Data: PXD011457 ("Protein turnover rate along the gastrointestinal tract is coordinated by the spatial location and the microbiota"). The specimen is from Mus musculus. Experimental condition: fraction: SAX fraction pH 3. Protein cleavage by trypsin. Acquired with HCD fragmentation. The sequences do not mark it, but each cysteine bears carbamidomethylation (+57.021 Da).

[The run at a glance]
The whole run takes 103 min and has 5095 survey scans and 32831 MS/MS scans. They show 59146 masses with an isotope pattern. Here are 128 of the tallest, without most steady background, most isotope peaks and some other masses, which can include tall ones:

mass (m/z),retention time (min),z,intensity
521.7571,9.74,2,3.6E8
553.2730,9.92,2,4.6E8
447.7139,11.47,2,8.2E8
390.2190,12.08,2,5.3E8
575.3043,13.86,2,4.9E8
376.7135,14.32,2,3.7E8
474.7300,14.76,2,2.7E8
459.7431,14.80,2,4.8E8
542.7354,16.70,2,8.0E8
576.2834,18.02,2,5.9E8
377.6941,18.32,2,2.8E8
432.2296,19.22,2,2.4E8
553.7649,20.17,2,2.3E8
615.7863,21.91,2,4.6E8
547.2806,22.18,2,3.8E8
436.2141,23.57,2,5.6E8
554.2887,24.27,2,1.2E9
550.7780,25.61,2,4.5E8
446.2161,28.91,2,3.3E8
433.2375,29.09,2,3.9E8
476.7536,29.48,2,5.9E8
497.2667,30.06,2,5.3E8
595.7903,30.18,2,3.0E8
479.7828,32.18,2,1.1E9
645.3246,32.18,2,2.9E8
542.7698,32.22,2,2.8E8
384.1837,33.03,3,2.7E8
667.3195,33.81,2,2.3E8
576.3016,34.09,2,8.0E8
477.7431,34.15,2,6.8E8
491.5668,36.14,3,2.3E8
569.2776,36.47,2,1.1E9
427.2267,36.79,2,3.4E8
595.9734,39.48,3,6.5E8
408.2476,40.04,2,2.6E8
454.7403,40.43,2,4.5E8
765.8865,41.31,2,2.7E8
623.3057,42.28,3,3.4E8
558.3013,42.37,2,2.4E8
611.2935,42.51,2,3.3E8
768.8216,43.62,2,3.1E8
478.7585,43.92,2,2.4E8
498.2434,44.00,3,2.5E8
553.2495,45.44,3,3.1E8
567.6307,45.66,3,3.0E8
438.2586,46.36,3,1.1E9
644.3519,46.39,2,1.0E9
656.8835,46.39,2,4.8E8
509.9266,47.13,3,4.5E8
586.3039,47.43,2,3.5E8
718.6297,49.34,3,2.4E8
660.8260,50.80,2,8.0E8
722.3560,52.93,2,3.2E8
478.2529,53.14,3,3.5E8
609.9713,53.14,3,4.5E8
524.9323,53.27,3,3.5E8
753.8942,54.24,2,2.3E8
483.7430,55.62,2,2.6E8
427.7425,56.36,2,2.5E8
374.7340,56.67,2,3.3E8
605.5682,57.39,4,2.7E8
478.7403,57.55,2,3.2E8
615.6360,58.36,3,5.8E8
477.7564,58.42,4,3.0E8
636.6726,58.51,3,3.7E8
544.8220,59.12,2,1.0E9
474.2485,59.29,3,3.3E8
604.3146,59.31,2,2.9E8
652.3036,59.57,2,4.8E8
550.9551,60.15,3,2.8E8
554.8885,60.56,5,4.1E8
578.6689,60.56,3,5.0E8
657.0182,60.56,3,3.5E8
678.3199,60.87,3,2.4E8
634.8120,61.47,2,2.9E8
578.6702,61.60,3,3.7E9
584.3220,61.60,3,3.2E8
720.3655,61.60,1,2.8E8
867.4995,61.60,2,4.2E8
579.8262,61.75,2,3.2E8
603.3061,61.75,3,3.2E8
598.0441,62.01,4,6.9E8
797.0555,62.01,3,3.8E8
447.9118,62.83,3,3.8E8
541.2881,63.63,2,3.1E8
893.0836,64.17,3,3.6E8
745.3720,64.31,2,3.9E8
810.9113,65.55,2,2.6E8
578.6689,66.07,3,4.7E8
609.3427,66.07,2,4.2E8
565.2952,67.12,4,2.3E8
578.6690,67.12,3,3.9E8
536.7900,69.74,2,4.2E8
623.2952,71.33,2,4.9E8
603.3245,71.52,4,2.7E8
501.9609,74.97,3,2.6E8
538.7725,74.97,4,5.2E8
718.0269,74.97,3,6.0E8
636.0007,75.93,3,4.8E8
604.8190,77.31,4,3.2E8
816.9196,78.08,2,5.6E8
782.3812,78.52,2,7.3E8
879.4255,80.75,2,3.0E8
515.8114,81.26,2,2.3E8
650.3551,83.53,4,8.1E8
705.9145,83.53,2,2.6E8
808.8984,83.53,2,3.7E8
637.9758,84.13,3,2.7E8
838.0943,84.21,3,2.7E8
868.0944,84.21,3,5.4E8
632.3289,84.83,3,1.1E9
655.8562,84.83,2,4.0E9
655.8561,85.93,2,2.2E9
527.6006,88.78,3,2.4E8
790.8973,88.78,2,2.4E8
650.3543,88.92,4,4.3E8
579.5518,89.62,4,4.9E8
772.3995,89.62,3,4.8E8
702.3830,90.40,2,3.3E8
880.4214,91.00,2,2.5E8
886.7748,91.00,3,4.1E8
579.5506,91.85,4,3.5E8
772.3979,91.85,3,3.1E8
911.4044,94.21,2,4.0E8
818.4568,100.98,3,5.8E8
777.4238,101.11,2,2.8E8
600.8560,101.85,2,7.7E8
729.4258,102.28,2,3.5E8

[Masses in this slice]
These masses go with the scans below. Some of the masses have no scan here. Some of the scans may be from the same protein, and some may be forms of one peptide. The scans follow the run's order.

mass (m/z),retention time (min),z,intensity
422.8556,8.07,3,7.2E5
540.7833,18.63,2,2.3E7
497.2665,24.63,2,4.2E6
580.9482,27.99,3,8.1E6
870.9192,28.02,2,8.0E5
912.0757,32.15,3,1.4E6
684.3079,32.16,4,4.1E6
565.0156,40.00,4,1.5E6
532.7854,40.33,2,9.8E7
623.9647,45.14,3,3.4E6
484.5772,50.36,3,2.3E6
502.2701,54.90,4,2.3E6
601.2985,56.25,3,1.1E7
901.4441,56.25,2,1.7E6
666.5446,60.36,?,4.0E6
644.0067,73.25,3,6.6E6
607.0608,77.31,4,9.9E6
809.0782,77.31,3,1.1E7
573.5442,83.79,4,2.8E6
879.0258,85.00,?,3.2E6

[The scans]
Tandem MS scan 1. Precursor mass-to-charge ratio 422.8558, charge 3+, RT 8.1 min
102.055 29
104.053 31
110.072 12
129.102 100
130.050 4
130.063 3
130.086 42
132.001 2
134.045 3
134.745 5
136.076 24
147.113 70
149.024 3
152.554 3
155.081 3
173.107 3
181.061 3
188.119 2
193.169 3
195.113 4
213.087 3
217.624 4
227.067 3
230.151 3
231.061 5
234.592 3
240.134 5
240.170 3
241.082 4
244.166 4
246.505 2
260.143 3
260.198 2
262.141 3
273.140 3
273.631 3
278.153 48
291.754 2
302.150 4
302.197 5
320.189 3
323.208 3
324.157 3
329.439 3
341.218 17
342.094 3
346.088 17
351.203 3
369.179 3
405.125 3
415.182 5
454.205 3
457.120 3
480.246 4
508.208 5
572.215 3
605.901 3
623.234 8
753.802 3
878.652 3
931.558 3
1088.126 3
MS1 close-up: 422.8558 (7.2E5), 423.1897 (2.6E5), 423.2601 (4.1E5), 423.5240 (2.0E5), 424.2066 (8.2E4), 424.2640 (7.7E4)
Best match: KKEEEDDDMK, 99%
Fragment matches: 102.055 (Imm-E), 104.053 (Imm-M), 129.102 (b2(2+)), 130.086 (y1-NH3), 147.113 (y1), 231.061 (internal DD), 240.170 (b2-NH3), 260.143 (y2-H2O), 278.153 (y2), 346.088 (internal DDD), 508.208 (y4), 623.234 (y5)

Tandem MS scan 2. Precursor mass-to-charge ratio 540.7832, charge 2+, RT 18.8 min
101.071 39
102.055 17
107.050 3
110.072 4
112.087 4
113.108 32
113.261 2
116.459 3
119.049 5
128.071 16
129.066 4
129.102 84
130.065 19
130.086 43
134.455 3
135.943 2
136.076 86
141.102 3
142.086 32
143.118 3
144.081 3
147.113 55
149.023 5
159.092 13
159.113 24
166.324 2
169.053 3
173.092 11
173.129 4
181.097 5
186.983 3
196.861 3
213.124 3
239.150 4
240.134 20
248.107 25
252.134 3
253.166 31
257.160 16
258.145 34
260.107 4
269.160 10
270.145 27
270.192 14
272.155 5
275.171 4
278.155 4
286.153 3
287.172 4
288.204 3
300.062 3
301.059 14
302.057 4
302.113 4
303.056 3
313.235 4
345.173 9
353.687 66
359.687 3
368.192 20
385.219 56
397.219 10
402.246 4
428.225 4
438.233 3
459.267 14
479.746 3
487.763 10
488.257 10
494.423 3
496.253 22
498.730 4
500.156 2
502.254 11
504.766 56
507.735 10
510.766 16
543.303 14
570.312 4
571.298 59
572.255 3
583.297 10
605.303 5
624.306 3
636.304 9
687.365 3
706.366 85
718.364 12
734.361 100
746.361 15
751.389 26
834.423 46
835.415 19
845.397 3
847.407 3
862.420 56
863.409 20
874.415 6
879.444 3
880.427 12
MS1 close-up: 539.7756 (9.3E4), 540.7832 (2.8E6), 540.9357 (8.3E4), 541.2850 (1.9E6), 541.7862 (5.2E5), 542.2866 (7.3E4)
Best match: unidentified

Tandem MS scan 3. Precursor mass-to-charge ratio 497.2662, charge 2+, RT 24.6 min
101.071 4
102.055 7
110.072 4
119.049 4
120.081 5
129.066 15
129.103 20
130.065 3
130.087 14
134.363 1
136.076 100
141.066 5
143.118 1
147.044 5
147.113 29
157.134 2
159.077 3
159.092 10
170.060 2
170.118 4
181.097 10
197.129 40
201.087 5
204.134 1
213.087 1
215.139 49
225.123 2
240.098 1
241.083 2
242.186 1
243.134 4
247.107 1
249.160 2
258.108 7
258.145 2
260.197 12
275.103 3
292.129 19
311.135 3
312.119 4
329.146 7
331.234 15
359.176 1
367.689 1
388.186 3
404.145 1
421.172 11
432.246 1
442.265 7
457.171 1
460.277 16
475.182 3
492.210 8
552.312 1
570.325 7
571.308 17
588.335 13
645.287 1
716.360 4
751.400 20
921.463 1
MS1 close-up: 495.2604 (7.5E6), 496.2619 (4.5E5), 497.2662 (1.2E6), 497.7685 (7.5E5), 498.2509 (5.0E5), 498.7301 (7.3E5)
Best match: EIYQEALK, 99%
Fragment matches: 101.071 (Imm-Q), 102.055 (a1), 129.103 (y1-H2O), 130.087 (y1-NH3), 136.076 (Imm-Y), 147.113 (y1), 201.087 (internal EA), 215.139 (a2), 225.123 (b2-H2O), 240.098 (internal QE-H2O), 242.186 (y2-H2O), 243.134 (b2), 258.108 (internal QE), 260.197 (y2), 292.129 (internal YQ), 311.135 (internal QEA-H2O), 329.146 (internal QEA), 331.234 (y3), 367.689 (y6-NH3(2+)), 388.186 (b3-H2O), 421.172 (internal YQE), 442.265 (y4-H2O), 460.277 (y4), 492.210 (internal YQEA), 570.325 (y5-H2O), 571.308 (y5-NH3), 588.335 (y5), 645.287 (b5-H2O), 751.400 (y6)

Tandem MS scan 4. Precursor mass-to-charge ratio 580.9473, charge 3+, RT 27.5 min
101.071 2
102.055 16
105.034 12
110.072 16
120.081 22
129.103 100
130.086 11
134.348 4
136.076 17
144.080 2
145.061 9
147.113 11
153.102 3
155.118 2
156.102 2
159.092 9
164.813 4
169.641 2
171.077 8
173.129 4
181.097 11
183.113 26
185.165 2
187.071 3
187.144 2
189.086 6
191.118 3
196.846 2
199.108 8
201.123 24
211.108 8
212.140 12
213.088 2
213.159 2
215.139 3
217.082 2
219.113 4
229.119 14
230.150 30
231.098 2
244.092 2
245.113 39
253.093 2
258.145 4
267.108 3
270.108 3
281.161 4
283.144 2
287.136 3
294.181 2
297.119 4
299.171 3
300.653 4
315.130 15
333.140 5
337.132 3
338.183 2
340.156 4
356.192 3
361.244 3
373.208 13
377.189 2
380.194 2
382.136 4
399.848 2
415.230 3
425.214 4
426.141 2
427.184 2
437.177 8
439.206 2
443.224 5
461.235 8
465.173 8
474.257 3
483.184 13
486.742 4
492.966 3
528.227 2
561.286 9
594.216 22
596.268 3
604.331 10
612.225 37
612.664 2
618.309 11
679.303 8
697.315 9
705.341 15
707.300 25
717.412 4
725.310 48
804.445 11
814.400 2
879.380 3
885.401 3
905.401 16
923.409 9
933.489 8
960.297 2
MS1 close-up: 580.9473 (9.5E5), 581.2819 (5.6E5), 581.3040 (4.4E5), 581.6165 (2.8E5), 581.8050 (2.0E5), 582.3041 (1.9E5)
Best match: ETDHEIPTISGSTKPE, 99%
Fragment matches: 102.055 (a1), 110.072 (Imm-H), 213.088 (b2-H2O), 229.119 (y4-NH3(2+)), 231.098 (b2), 245.113 (y2), 258.145 (internal ISG), 300.653 (y6-H2O(2+)), 333.140 (internal SGST), 373.208 (y3), 380.194 (internal HEI), 382.136 (internal DHE), 465.173 (b4-H2O), 474.257 (y4), 483.184 (b4), 561.286 (y5), 594.216 (b5-H2O), 612.225 (b5), 618.309 (y6), 697.315 (a6), 705.341 (y7), 707.300 (b6-H2O), 725.310 (b6), 905.401 (b8-H2O), 923.409 (b8)
Likely interfering peptide: EVESLNETLK, charge 2, m/z 581.31; its peaks: 147.113 (y1), 361.244 (y3), 604.331 (y5), 717.412 (y6), 804.445 (y7), 933.489 (y8)

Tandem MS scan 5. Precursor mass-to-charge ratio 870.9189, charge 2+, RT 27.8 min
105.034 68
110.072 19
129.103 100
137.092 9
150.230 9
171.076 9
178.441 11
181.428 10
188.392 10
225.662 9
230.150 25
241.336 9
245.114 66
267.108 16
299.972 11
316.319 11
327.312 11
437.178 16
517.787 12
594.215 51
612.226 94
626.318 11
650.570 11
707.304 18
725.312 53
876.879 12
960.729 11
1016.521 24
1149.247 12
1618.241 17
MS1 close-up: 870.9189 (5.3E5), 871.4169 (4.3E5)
Same neutral mass as scan 4, in a different charge state and at about the same time. Recurring here: that scan's b5, b6 and y2.
Best match: ETDHEIPTISGSTKPE, 60%
Fragment matches: 110.072 (Imm-H), 230.150 (internal TK), 245.114 (y2), 267.108 (internal HE), 594.215 (b5-H2O), 612.226 (b5), 707.304 (b6-H2O), 725.312 (b6), 1016.521 (y10)

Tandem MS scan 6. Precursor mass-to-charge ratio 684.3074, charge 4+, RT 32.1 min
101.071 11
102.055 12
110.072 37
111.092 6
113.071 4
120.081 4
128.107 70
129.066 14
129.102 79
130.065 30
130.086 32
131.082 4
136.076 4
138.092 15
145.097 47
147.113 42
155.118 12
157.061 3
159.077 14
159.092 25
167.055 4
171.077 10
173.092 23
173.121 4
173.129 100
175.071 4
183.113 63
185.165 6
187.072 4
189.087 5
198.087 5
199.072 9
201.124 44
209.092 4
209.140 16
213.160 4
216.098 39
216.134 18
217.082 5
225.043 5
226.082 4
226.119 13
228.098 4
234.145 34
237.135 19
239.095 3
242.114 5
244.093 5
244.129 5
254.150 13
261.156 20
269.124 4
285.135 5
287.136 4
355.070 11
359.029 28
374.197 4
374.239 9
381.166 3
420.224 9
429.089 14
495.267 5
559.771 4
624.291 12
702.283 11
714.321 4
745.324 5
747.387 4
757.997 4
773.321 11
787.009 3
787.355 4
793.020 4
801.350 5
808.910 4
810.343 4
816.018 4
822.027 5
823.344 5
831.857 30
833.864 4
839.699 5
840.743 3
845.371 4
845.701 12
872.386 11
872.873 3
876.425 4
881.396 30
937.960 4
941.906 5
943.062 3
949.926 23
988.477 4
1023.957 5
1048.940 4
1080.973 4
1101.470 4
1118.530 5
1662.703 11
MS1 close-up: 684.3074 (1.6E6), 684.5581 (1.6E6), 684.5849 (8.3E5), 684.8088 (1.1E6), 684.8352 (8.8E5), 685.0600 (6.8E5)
Best match: VTASSENFHVGENDENQERGNWSK, 90%
Fragment matches: 101.071 (Imm-Q), 102.055 (Imm-E), 110.072 (Imm-H), 120.081 (Imm-F), 129.102 (y1-H2O), 130.086 (y1-NH3), 131.082 (internal AS-CO), 145.097 (internal TA-CO), 147.113 (y1), 157.061 (internal SS-H2O), 159.077 (internal AS), 159.092 (Imm-W), 173.092 (internal TA), 173.129 (a2), 175.071 (internal SS), 183.113 (b2-H2O), 187.072 (internal GE), 189.087 (internal SE-CO), 199.072 (internal SE-H2O), 201.124 (b2), 209.140 (internal HV-CO), 216.098 (internal EN-CO), 216.134 (y2-H2O), 217.082 (internal SE), 226.082 (internal EN-H2O), 234.145 (y2), 237.135 (internal HV), 244.093 (internal EN), 254.150 (b3-H2O), 285.135 (internal FH), 374.197 (y6(2+)), 420.224 (y3), 559.771 (y9(2+)), 624.291 (y10(2+)), 747.387 (y6), 823.344 (y14-NH3(2+)), 831.857 (y14(2+)), 845.371 (y22(3+)), 872.386 (y15-H2O(2+)), 872.873 (y15-NH3(2+)), 876.425 (y7), 881.396 (y15(2+)), 949.926 (y16(2+)), 1118.530 (y9), 1662.703 (y14)

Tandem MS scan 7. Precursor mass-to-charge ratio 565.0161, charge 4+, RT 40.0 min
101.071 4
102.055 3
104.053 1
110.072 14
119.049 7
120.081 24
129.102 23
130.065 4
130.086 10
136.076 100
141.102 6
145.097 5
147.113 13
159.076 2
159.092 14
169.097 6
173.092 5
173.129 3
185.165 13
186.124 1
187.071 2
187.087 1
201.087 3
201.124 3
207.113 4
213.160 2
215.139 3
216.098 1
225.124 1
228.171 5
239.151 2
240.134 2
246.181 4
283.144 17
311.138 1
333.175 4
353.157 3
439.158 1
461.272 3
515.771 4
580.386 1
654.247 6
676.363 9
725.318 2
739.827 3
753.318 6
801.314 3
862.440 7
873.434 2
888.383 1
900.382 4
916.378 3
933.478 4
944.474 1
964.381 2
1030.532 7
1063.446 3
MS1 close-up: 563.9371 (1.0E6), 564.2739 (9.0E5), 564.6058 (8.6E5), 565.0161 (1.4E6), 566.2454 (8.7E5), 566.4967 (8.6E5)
Best match: unassigned

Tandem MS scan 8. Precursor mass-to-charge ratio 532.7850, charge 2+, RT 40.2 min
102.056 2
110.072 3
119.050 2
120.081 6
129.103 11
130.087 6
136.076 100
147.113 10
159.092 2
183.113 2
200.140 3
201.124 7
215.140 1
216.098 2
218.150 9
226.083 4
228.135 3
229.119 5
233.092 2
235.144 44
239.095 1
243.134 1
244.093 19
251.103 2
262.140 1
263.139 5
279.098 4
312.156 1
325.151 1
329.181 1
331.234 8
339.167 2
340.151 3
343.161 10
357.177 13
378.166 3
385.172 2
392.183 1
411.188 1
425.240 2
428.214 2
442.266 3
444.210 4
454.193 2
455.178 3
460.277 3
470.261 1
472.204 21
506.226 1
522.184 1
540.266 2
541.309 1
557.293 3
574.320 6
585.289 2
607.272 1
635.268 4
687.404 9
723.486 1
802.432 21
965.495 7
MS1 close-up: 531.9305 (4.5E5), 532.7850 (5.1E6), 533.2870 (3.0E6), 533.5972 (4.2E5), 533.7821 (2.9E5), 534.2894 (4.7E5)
Best match: VYDLNEIAK, 99%
Fragment matches: 102.056 (Imm-E), 129.103 (y1-H2O), 130.087 (y1-NH3), 136.076 (Imm-Y), 147.113 (y1), 200.140 (y2-H2O), 201.124 (y2-NH3), 215.140 (internal EI-CO), 216.098 (internal NE-CO), 218.150 (y2), 226.083 (internal NE-H2O), 228.135 (internal LN), 229.119 (internal DL), 235.144 (a2), 243.134 (internal EI), 244.093 (internal NE), 251.103 (internal YD-CO), 263.139 (b2), 279.098 (internal YD), 331.234 (y3), 339.167 (internal LNE-H2O), 343.161 (internal DLN), 357.177 (internal LNE), 378.166 (b3), 392.183 (internal YDL), 428.214 (internal NEIA), 442.266 (y4-H2O), 460.277 (y4), 470.261 (internal LNEI), 472.204 (internal DLNE), 506.226 (internal YDLN), 557.293 (y5-NH3), 574.320 (y5), 687.404 (y6), 802.432 (y7), 965.495 (y8)

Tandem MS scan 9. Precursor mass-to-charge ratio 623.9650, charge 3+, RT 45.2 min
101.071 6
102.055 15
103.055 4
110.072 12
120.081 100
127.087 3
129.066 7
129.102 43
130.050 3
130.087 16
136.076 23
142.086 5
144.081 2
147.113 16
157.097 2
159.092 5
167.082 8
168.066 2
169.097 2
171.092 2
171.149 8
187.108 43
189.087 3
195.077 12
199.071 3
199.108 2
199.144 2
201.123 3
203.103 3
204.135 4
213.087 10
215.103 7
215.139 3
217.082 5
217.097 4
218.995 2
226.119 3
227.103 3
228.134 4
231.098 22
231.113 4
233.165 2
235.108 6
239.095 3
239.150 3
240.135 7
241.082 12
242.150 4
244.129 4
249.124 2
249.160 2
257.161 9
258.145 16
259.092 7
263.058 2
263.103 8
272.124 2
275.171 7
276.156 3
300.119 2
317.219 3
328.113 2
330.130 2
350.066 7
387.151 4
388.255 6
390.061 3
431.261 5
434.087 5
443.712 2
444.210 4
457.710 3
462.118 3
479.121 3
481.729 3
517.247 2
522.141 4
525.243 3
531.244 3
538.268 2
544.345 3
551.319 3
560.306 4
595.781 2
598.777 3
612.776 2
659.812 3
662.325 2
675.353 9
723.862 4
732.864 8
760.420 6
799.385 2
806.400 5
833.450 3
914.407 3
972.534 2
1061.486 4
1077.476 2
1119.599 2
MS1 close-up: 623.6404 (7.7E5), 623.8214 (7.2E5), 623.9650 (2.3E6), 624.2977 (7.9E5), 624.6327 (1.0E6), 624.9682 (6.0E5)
Best match: EEFDTEFQRHYLQK, 99%
Fragment matches: 101.071 (Imm-Q), 102.055 (a1), 110.072 (Imm-H), 120.081 (Imm-F), 129.102 (y1-H2O), 130.087 (y1-NH3), 136.076 (Imm-Y), 147.113 (y1), 189.087 (internal DT-CO), 199.071 (internal DT-H2O), 217.082 (internal DT), 231.098 (a2), 235.108 (internal FD-CO), 241.082 (b2-H2O), 242.150 (internal LQ), 257.161 (y2-H2O), 258.145 (y2-NH3), 259.092 (b2), 263.103 (internal FD), 275.171 (y2), 388.255 (y3), 551.319 (y4), 560.306 (y8(2+)), 675.353 (y10(2+)), 723.862 (y11-H2O(2+)), 732.864 (y11(2+)), 806.400 (y12(2+)), 972.534 (y7), 1119.599 (y8)
Likely interfering peptide: DVDGVTDINLGK, charge 2, m/z 623.32; its peaks: 204.135 (y2), 215.103 (b2), 317.219 (y3), 330.130 (b3), 387.151 (b4), 431.261 (y4), 544.345 (y5), 760.420 (y7)

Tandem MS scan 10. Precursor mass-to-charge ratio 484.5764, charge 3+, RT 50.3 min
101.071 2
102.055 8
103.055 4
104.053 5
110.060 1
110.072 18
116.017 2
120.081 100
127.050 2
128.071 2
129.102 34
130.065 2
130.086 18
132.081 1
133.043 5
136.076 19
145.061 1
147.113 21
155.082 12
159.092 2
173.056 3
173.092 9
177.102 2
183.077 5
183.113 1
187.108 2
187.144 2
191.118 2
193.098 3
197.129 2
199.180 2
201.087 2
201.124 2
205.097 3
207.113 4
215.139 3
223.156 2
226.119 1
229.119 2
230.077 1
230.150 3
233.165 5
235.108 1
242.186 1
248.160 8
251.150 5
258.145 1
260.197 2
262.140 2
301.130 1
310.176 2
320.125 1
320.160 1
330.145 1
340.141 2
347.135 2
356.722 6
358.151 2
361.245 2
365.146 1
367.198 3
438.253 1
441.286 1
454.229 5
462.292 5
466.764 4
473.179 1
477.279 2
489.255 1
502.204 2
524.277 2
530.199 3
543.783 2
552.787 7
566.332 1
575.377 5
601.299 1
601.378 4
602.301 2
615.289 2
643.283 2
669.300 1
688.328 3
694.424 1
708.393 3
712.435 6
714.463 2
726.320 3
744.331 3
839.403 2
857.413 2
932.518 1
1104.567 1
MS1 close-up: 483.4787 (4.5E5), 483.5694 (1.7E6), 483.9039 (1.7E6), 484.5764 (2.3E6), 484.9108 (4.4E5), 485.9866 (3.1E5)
Best match: EAFGDGYHLTLTK, 99%
Fragment matches: 102.055 (a1), 110.072 (Imm-H), 120.081 (Imm-F), 129.102 (y1-H2O), 130.086 (y1-NH3), 136.076 (Imm-Y), 145.061 (internal GD-CO), 147.113 (y1), 173.056 (internal GD), 173.092 (a2), 177.102 (internal FG-CO), 183.077 (b2-H2O), 187.144 (internal LT-CO), 197.129 (internal LT-H2O), 201.087 (b2), 205.097 (internal FG), 215.139 (internal LT), 223.156 (internal HL-CO), 230.077 (internal GDG), 230.150 (y2-H2O), 248.160 (y2), 251.150 (internal HL), 301.130 (internal YH), 320.125 (internal FGD), 320.160 (a3), 330.145 (b3-H2O), 356.722 (y6(2+)), 358.151 (internal GYH), 361.245 (y3), 438.253 (y7(2+)), 462.292 (y4), 466.764 (y8(2+)), 473.179 (internal DGYH), 524.277 (y9(2+)), 543.783 (y10-H2O(2+)), 552.787 (y10(2+)), 575.377 (y5), 694.424 (y6-H2O), 712.435 (y6), 932.518 (y8), 1104.567 (y10)
Likely interfering peptide: MKVELCSFSGYK, charge 3, m/z 483.57; its peaks: 310.176 (y2), 367.198 (y3), 454.229 (y4), 601.299 (y5), 688.328 (y6)

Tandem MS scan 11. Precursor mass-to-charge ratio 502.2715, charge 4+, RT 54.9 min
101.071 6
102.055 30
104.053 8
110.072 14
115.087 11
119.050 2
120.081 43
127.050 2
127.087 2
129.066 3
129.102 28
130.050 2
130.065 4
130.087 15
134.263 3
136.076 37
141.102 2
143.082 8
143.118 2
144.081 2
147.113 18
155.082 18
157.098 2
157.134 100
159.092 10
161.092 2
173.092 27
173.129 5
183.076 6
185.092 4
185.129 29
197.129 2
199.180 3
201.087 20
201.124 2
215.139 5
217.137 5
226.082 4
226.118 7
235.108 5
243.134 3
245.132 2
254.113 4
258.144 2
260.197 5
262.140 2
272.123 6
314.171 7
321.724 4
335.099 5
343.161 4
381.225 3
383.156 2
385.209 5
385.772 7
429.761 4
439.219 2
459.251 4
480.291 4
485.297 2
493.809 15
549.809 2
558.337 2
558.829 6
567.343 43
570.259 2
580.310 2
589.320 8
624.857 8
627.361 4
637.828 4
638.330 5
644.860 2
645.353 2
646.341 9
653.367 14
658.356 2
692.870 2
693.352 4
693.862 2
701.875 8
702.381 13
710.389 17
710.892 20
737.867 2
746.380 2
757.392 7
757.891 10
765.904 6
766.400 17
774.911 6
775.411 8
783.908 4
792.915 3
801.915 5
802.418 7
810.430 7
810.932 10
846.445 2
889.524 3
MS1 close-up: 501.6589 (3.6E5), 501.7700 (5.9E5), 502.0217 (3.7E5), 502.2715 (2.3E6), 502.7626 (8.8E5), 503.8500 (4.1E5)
Best match: AIEAAENGDFSEVRRVLK selected as M+2, 99%
Fragment matches: 102.055 (Imm-E), 115.087 (internal AA-CO), 120.081 (Imm-F), 129.102 (y1-H2O), 130.087 (y1-NH3), 143.082 (internal AA), 147.113 (y1), 157.134 (a2), 173.092 (internal EA-CO), 183.076 (internal EA-H2O), 185.129 (b2), 201.087 (internal EA), 215.139 (internal IE-CO), 235.108 (internal FS), 243.134 (internal IE), 254.113 (internal EAA-H2O), 260.197 (y2), 272.123 (internal EAA), 314.171 (b3), 385.209 (b4), 385.772 (y6(2+)), 485.297 (y8-NH3(2+)), 493.809 (y8(2+)), 558.337 (y9-H2O(2+)), 558.829 (y9-NH3(2+)), 567.343 (y9(2+)), 624.857 (y10(2+)), 644.860 (y11-NH3(2+)), 653.367 (y11(2+)), 701.875 (y12-NH3(2+)), 702.381 (y12-NH3(2+)+i), 710.389 (y12(2+)), 710.892 (y12(2+)+i), 765.904 (y13-H2O(2+)), 766.400 (y13-NH3(2+)), 774.911 (y13(2+)), 775.411 (y13(2+)+i), 801.915 (y14-NH3(2+)), 802.418 (y14-NH3(2+)+i), 810.430 (y14(2+)), 810.932 (y14(2+)+i)

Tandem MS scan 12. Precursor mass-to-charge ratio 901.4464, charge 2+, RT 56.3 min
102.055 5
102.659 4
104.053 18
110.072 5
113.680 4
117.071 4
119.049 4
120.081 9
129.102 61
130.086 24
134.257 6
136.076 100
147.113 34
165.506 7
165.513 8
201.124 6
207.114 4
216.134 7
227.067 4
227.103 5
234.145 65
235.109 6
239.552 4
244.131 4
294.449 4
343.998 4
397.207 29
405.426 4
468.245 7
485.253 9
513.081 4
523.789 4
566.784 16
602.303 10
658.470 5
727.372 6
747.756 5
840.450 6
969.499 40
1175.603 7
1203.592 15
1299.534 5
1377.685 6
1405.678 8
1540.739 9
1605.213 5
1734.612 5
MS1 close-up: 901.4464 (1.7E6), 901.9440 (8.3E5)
Best match: AELRGAEIEYAMAYSK, 99%
Fragment matches: 102.055 (Imm-E), 104.053 (Imm-M), 129.102 (y1-H2O), 130.086 (y1-NH3), 136.076 (Imm-Y), 147.113 (y1), 207.114 (internal YA-CO), 216.134 (y2-H2O), 234.145 (y2), 235.109 (internal YA), 397.207 (y3), 468.245 (y4), 485.253 (b9(2+)), 566.784 (b10(2+)), 602.303 (b11(2+)), 727.372 (b7), 840.450 (b8), 969.499 (b9), 1175.603 (a11), 1203.592 (b11), 1377.685 (a13), 1405.678 (b13)

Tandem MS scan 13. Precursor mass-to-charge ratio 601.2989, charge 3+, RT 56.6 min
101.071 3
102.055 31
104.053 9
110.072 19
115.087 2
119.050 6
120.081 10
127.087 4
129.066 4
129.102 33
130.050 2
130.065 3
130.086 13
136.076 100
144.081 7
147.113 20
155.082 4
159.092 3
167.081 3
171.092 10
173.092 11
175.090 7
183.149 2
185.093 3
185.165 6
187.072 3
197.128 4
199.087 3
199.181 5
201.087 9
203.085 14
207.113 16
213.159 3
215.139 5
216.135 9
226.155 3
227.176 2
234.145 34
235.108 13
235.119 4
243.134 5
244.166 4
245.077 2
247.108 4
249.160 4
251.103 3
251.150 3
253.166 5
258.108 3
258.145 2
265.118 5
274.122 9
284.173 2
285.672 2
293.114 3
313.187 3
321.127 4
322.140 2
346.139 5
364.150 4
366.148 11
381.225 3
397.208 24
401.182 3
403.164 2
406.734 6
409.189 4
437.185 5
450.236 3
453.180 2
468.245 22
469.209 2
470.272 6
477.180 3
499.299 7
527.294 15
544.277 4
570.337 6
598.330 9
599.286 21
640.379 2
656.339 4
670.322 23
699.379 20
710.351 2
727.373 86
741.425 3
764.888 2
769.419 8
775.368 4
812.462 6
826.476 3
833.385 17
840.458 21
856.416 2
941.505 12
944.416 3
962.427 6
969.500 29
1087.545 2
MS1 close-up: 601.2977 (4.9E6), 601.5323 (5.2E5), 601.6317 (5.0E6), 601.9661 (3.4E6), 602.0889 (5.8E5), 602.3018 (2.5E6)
The same neutral mass as scan 12, at another charge and at about the same time. The peaks in common include that scan's b7, b8, b9, y1, y2, y3 and y4.
Best match: AELRGAEIEYAMAYSK, 99%
Fragment matches: 101.071 (internal GA-CO), 102.055 (Imm-E), 104.053 (Imm-M), 129.066 (internal GA), 129.102 (y1-H2O), 130.086 (y1-NH3), 136.076 (Imm-Y), 147.113 (y1), 173.092 (a2), 175.090 (internal AM-CO), 201.087 (b2), 203.085 (internal AM), 207.113 (internal YA-CO), 215.139 (internal EL-CO), 216.135 (y2-H2O), 234.145 (y2), 235.108 (internal YA), 243.134 (internal EL), 251.103 (internal YS), 258.108 (internal GAE), 265.118 (internal EY-CO), 274.122 (internal AMA), 293.114 (internal EY), 322.140 (internal AYS), 346.139 (internal EYA-H2O), 364.150 (internal EYA), 366.148 (internal YAM), 397.208 (y3), 437.185 (internal YAMA), 450.236 (y4-H2O), 453.180 (internal MAYS), 468.245 (y4), 470.272 (b4), 499.299 (a5), 527.294 (b5), 570.337 (a6), 598.330 (b6), 599.286 (y5), 670.322 (y6), 699.379 (a7), 710.351 (b7-NH3), 727.373 (b7), 812.462 (a8), 833.385 (y7), 840.458 (b8), 941.505 (a9), 944.416 (y8-H2O), 962.427 (y8), 969.500 (b9)

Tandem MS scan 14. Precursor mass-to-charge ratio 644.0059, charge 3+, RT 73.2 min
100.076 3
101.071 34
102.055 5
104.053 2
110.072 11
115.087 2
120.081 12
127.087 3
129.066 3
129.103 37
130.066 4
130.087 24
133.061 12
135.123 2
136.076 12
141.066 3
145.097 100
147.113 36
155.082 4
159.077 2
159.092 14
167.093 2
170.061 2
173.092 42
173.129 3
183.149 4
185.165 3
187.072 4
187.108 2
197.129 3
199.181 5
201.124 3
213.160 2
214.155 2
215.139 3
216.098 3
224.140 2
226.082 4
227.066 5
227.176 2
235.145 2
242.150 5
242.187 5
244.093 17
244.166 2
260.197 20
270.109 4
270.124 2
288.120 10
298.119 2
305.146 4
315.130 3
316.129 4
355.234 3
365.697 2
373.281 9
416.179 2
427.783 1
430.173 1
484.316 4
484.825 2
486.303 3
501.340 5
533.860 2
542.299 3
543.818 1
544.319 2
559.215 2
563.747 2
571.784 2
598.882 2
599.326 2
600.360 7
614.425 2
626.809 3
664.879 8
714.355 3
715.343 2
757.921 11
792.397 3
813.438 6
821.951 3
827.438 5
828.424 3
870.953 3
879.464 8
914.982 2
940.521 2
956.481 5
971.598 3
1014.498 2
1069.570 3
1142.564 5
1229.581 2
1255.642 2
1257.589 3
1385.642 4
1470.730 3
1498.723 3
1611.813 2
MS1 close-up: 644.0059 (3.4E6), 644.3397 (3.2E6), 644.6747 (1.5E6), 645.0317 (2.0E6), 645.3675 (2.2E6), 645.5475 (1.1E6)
Best match: TADQWEIDRNSIQLLK, 99%
Fragment matches: 101.071 (Imm-Q), 102.055 (Imm-E), 129.103 (y1-H2O), 130.087 (y1-NH3), 145.097 (a2), 147.113 (y1), 155.082 (b2-H2O), 159.077 (internal AD-CO), 159.092 (Imm-W), 173.092 (b2), 173.129 (internal SI-CO), 187.072 (internal AD), 199.181 (internal LL-CO), 201.124 (internal SI), 214.155 (internal IQ-CO), 216.098 (internal DQ-CO), 227.176 (internal LL), 242.150 (internal IQ), 242.187 (y2-H2O), 244.093 (internal DQ), 260.197 (y2), 270.109 (b3-H2O), 288.120 (b3), 298.119 (internal WE-H2O), 315.130 (internal ADQ), 316.129 (internal WE), 355.234 (internal IQL), 373.281 (y3), 416.179 (b4), 430.173 (internal DQW), 484.316 (y4-NH3), 486.303 (y8(2+)), 501.340 (y4), 543.818 (y9(2+)), 544.319 (y9(2+)+i), 559.215 (internal DQWE), 600.360 (y10(2+)), 614.425 (y5), 664.879 (y11(2+)), 715.343 (b12(2+)), 757.921 (y12(2+)), 813.438 (y13-NH3(2+)), 821.951 (y13(2+)), 870.953 (y14-NH3(2+)), 879.464 (y14(2+)), 914.982 (y15(2+)), 971.598 (y8)

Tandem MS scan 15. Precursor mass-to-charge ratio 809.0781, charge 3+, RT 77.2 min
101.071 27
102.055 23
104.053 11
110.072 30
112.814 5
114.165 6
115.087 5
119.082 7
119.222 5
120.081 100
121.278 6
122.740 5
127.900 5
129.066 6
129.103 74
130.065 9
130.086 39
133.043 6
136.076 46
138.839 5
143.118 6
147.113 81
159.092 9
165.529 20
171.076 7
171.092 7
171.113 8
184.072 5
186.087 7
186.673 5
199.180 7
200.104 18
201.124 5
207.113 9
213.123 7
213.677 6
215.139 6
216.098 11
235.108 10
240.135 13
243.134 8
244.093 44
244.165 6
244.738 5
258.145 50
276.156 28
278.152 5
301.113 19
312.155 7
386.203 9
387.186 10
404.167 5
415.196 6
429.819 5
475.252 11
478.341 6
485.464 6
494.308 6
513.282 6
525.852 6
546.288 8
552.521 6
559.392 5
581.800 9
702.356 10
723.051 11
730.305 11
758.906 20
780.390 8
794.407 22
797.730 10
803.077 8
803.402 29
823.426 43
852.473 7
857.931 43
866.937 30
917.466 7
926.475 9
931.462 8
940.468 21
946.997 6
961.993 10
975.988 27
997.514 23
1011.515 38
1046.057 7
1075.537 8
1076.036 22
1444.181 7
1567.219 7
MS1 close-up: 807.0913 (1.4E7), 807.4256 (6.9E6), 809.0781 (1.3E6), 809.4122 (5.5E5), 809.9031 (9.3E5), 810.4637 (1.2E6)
Best match: EERELLRSTTSTIESFAAQEK, 99%
Fragment matches: 101.071 (Imm-Q), 102.055 (a1), 120.081 (Imm-F), 129.103 (y1-H2O), 130.086 (y1-NH3), 147.113 (y1), 200.104 (internal AQ), 207.113 (internal SF-CO), 215.139 (internal TI), 235.108 (internal SF), 243.134 (internal EL), 258.145 (y2-H2O), 276.156 (y2), 386.203 (y3-H2O), 387.186 (y3-NH3), 415.196 (b3), 475.252 (y4), 546.288 (y5), 702.356 (b12(2+)), 723.051 (y19(3+)), 758.906 (b13(2+)), 780.390 (y7), 803.077 (parent-H2O(3+)), 803.402 (parent-NH3(3+)), 823.426 (b14(2+)), 857.931 (b15-H2O(2+)), 866.937 (b15(2+)), 931.462 (b16-H2O(2+)), 940.468 (b16(2+)), 975.988 (b17(2+)), 997.514 (y18-NH3(2+)), 1011.515 (b18(2+)), 1075.537 (b19(2+))

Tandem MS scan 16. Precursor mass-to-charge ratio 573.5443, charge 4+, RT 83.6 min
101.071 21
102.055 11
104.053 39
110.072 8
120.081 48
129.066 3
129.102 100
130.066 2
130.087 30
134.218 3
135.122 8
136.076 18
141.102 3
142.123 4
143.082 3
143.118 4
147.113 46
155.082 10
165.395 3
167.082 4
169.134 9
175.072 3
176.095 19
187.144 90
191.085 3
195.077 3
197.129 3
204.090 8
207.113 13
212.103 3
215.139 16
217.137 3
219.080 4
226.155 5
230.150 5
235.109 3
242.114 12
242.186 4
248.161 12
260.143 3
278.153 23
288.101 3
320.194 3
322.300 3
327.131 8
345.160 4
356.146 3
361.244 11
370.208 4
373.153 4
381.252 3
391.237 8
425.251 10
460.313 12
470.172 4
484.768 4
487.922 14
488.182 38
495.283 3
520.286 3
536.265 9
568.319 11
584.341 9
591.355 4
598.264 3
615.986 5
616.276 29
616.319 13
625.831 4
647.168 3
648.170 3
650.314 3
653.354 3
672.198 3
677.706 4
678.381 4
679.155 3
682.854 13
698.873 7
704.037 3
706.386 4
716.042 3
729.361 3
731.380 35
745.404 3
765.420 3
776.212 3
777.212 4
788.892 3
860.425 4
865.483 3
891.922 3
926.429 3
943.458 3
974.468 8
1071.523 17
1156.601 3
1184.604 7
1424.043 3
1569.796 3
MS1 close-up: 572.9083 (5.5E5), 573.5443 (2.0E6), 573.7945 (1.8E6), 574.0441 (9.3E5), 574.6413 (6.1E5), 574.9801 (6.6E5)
Best match: TLKPGSMDPNDFLREAQIMK, 99%
Fragment matches: 101.071 (Imm-Q), 102.055 (Imm-E), 104.053 (Imm-M), 120.081 (Imm-F), 129.102 (y1-H2O), 130.087 (y1-NH3), 147.113 (y1), 187.144 (a2), 197.129 (b2-H2O), 215.139 (b2), 242.114 (internal PGS), 260.143 (y2-H2O), 278.153 (y2), 327.131 (internal DPN), 370.208 (internal KPGS), 373.153 (internal PGSM), 391.237 (y3), 487.922 (y12(3+)), 488.182 (internal PGSMD), 568.319 (y9(2+)), 584.341 (b6), 625.831 (y10(2+)), 650.314 (y17(3+)), 682.854 (y11(2+)), 731.380 (y12(2+)), 788.892 (y13(2+))

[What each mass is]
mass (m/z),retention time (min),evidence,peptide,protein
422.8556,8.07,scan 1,KKEEEDDDMK,Chmp4b
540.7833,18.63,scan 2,unlabelled,-
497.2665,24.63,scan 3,EIYQEALK,Ttc19
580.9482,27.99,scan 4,ETDHEIPTISGSTKPE,Slc6a14
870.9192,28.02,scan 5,ETDHEIPTISGSTKPE (uncertain),"Slc6a14, if the peptide is right"
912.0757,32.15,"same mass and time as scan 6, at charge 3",VTASSENFHVGENDENQERGNWSK,Slc6a14
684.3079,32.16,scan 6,VTASSENFHVGENDENQERGNWSK,Slc6a14
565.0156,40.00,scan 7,unlabelled,-
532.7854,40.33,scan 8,VYDLNEIAK,Ester hydrolase C11orf54 homolog (Q91V76)
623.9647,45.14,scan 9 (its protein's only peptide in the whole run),EEFDTEFQRHYLQK,Selenoo (rests on one peptide)
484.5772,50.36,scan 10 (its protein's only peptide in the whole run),EAFGDGYHLTLTK,Abca12 (rests on one peptide)
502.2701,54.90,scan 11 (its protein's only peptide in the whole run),AIEAAENGDFSEVRRVLK selected as M+2,Selenoo (rests on one peptide)
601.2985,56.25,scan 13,AELRGAEIEYAMAYSK,Mydgf
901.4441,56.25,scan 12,AELRGAEIEYAMAYSK,Mydgf
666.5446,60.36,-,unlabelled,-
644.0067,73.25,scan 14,TADQWEIDRNSIQLLK,Frk
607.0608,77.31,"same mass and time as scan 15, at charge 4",EERELLRSTTSTIESFAAQEK,Luc7l3
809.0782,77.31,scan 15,EERELLRSTTSTIESFAAQEK,Luc7l3
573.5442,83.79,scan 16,TLKPGSMDPNDFLREAQIMK,Frk
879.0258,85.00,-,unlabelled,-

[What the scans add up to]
- Scans 4 and 6: 2 peptides of Sodium- and chloride-dependent neutral and basic amino acid transporter B(0+) (Slc6a14, Q9JMA9). These scans cover residues 18-41 and 623-638 of its 638 residues. Scan 5 may belong here too.
- Scans 9 and 11: 2 peptides of Protein adenylyltransferase SelO, mitochondrial (Selenoo, Q9DBC0). These scans cover residues 411-424 and 605-622 of its 667 residues.
- Scans 14 and 16: 2 peptides of Tyrosine-protein kinase FRK (Frk, Q922K9). These scans cover residues 230-245 and 270-289 of its 512 residues.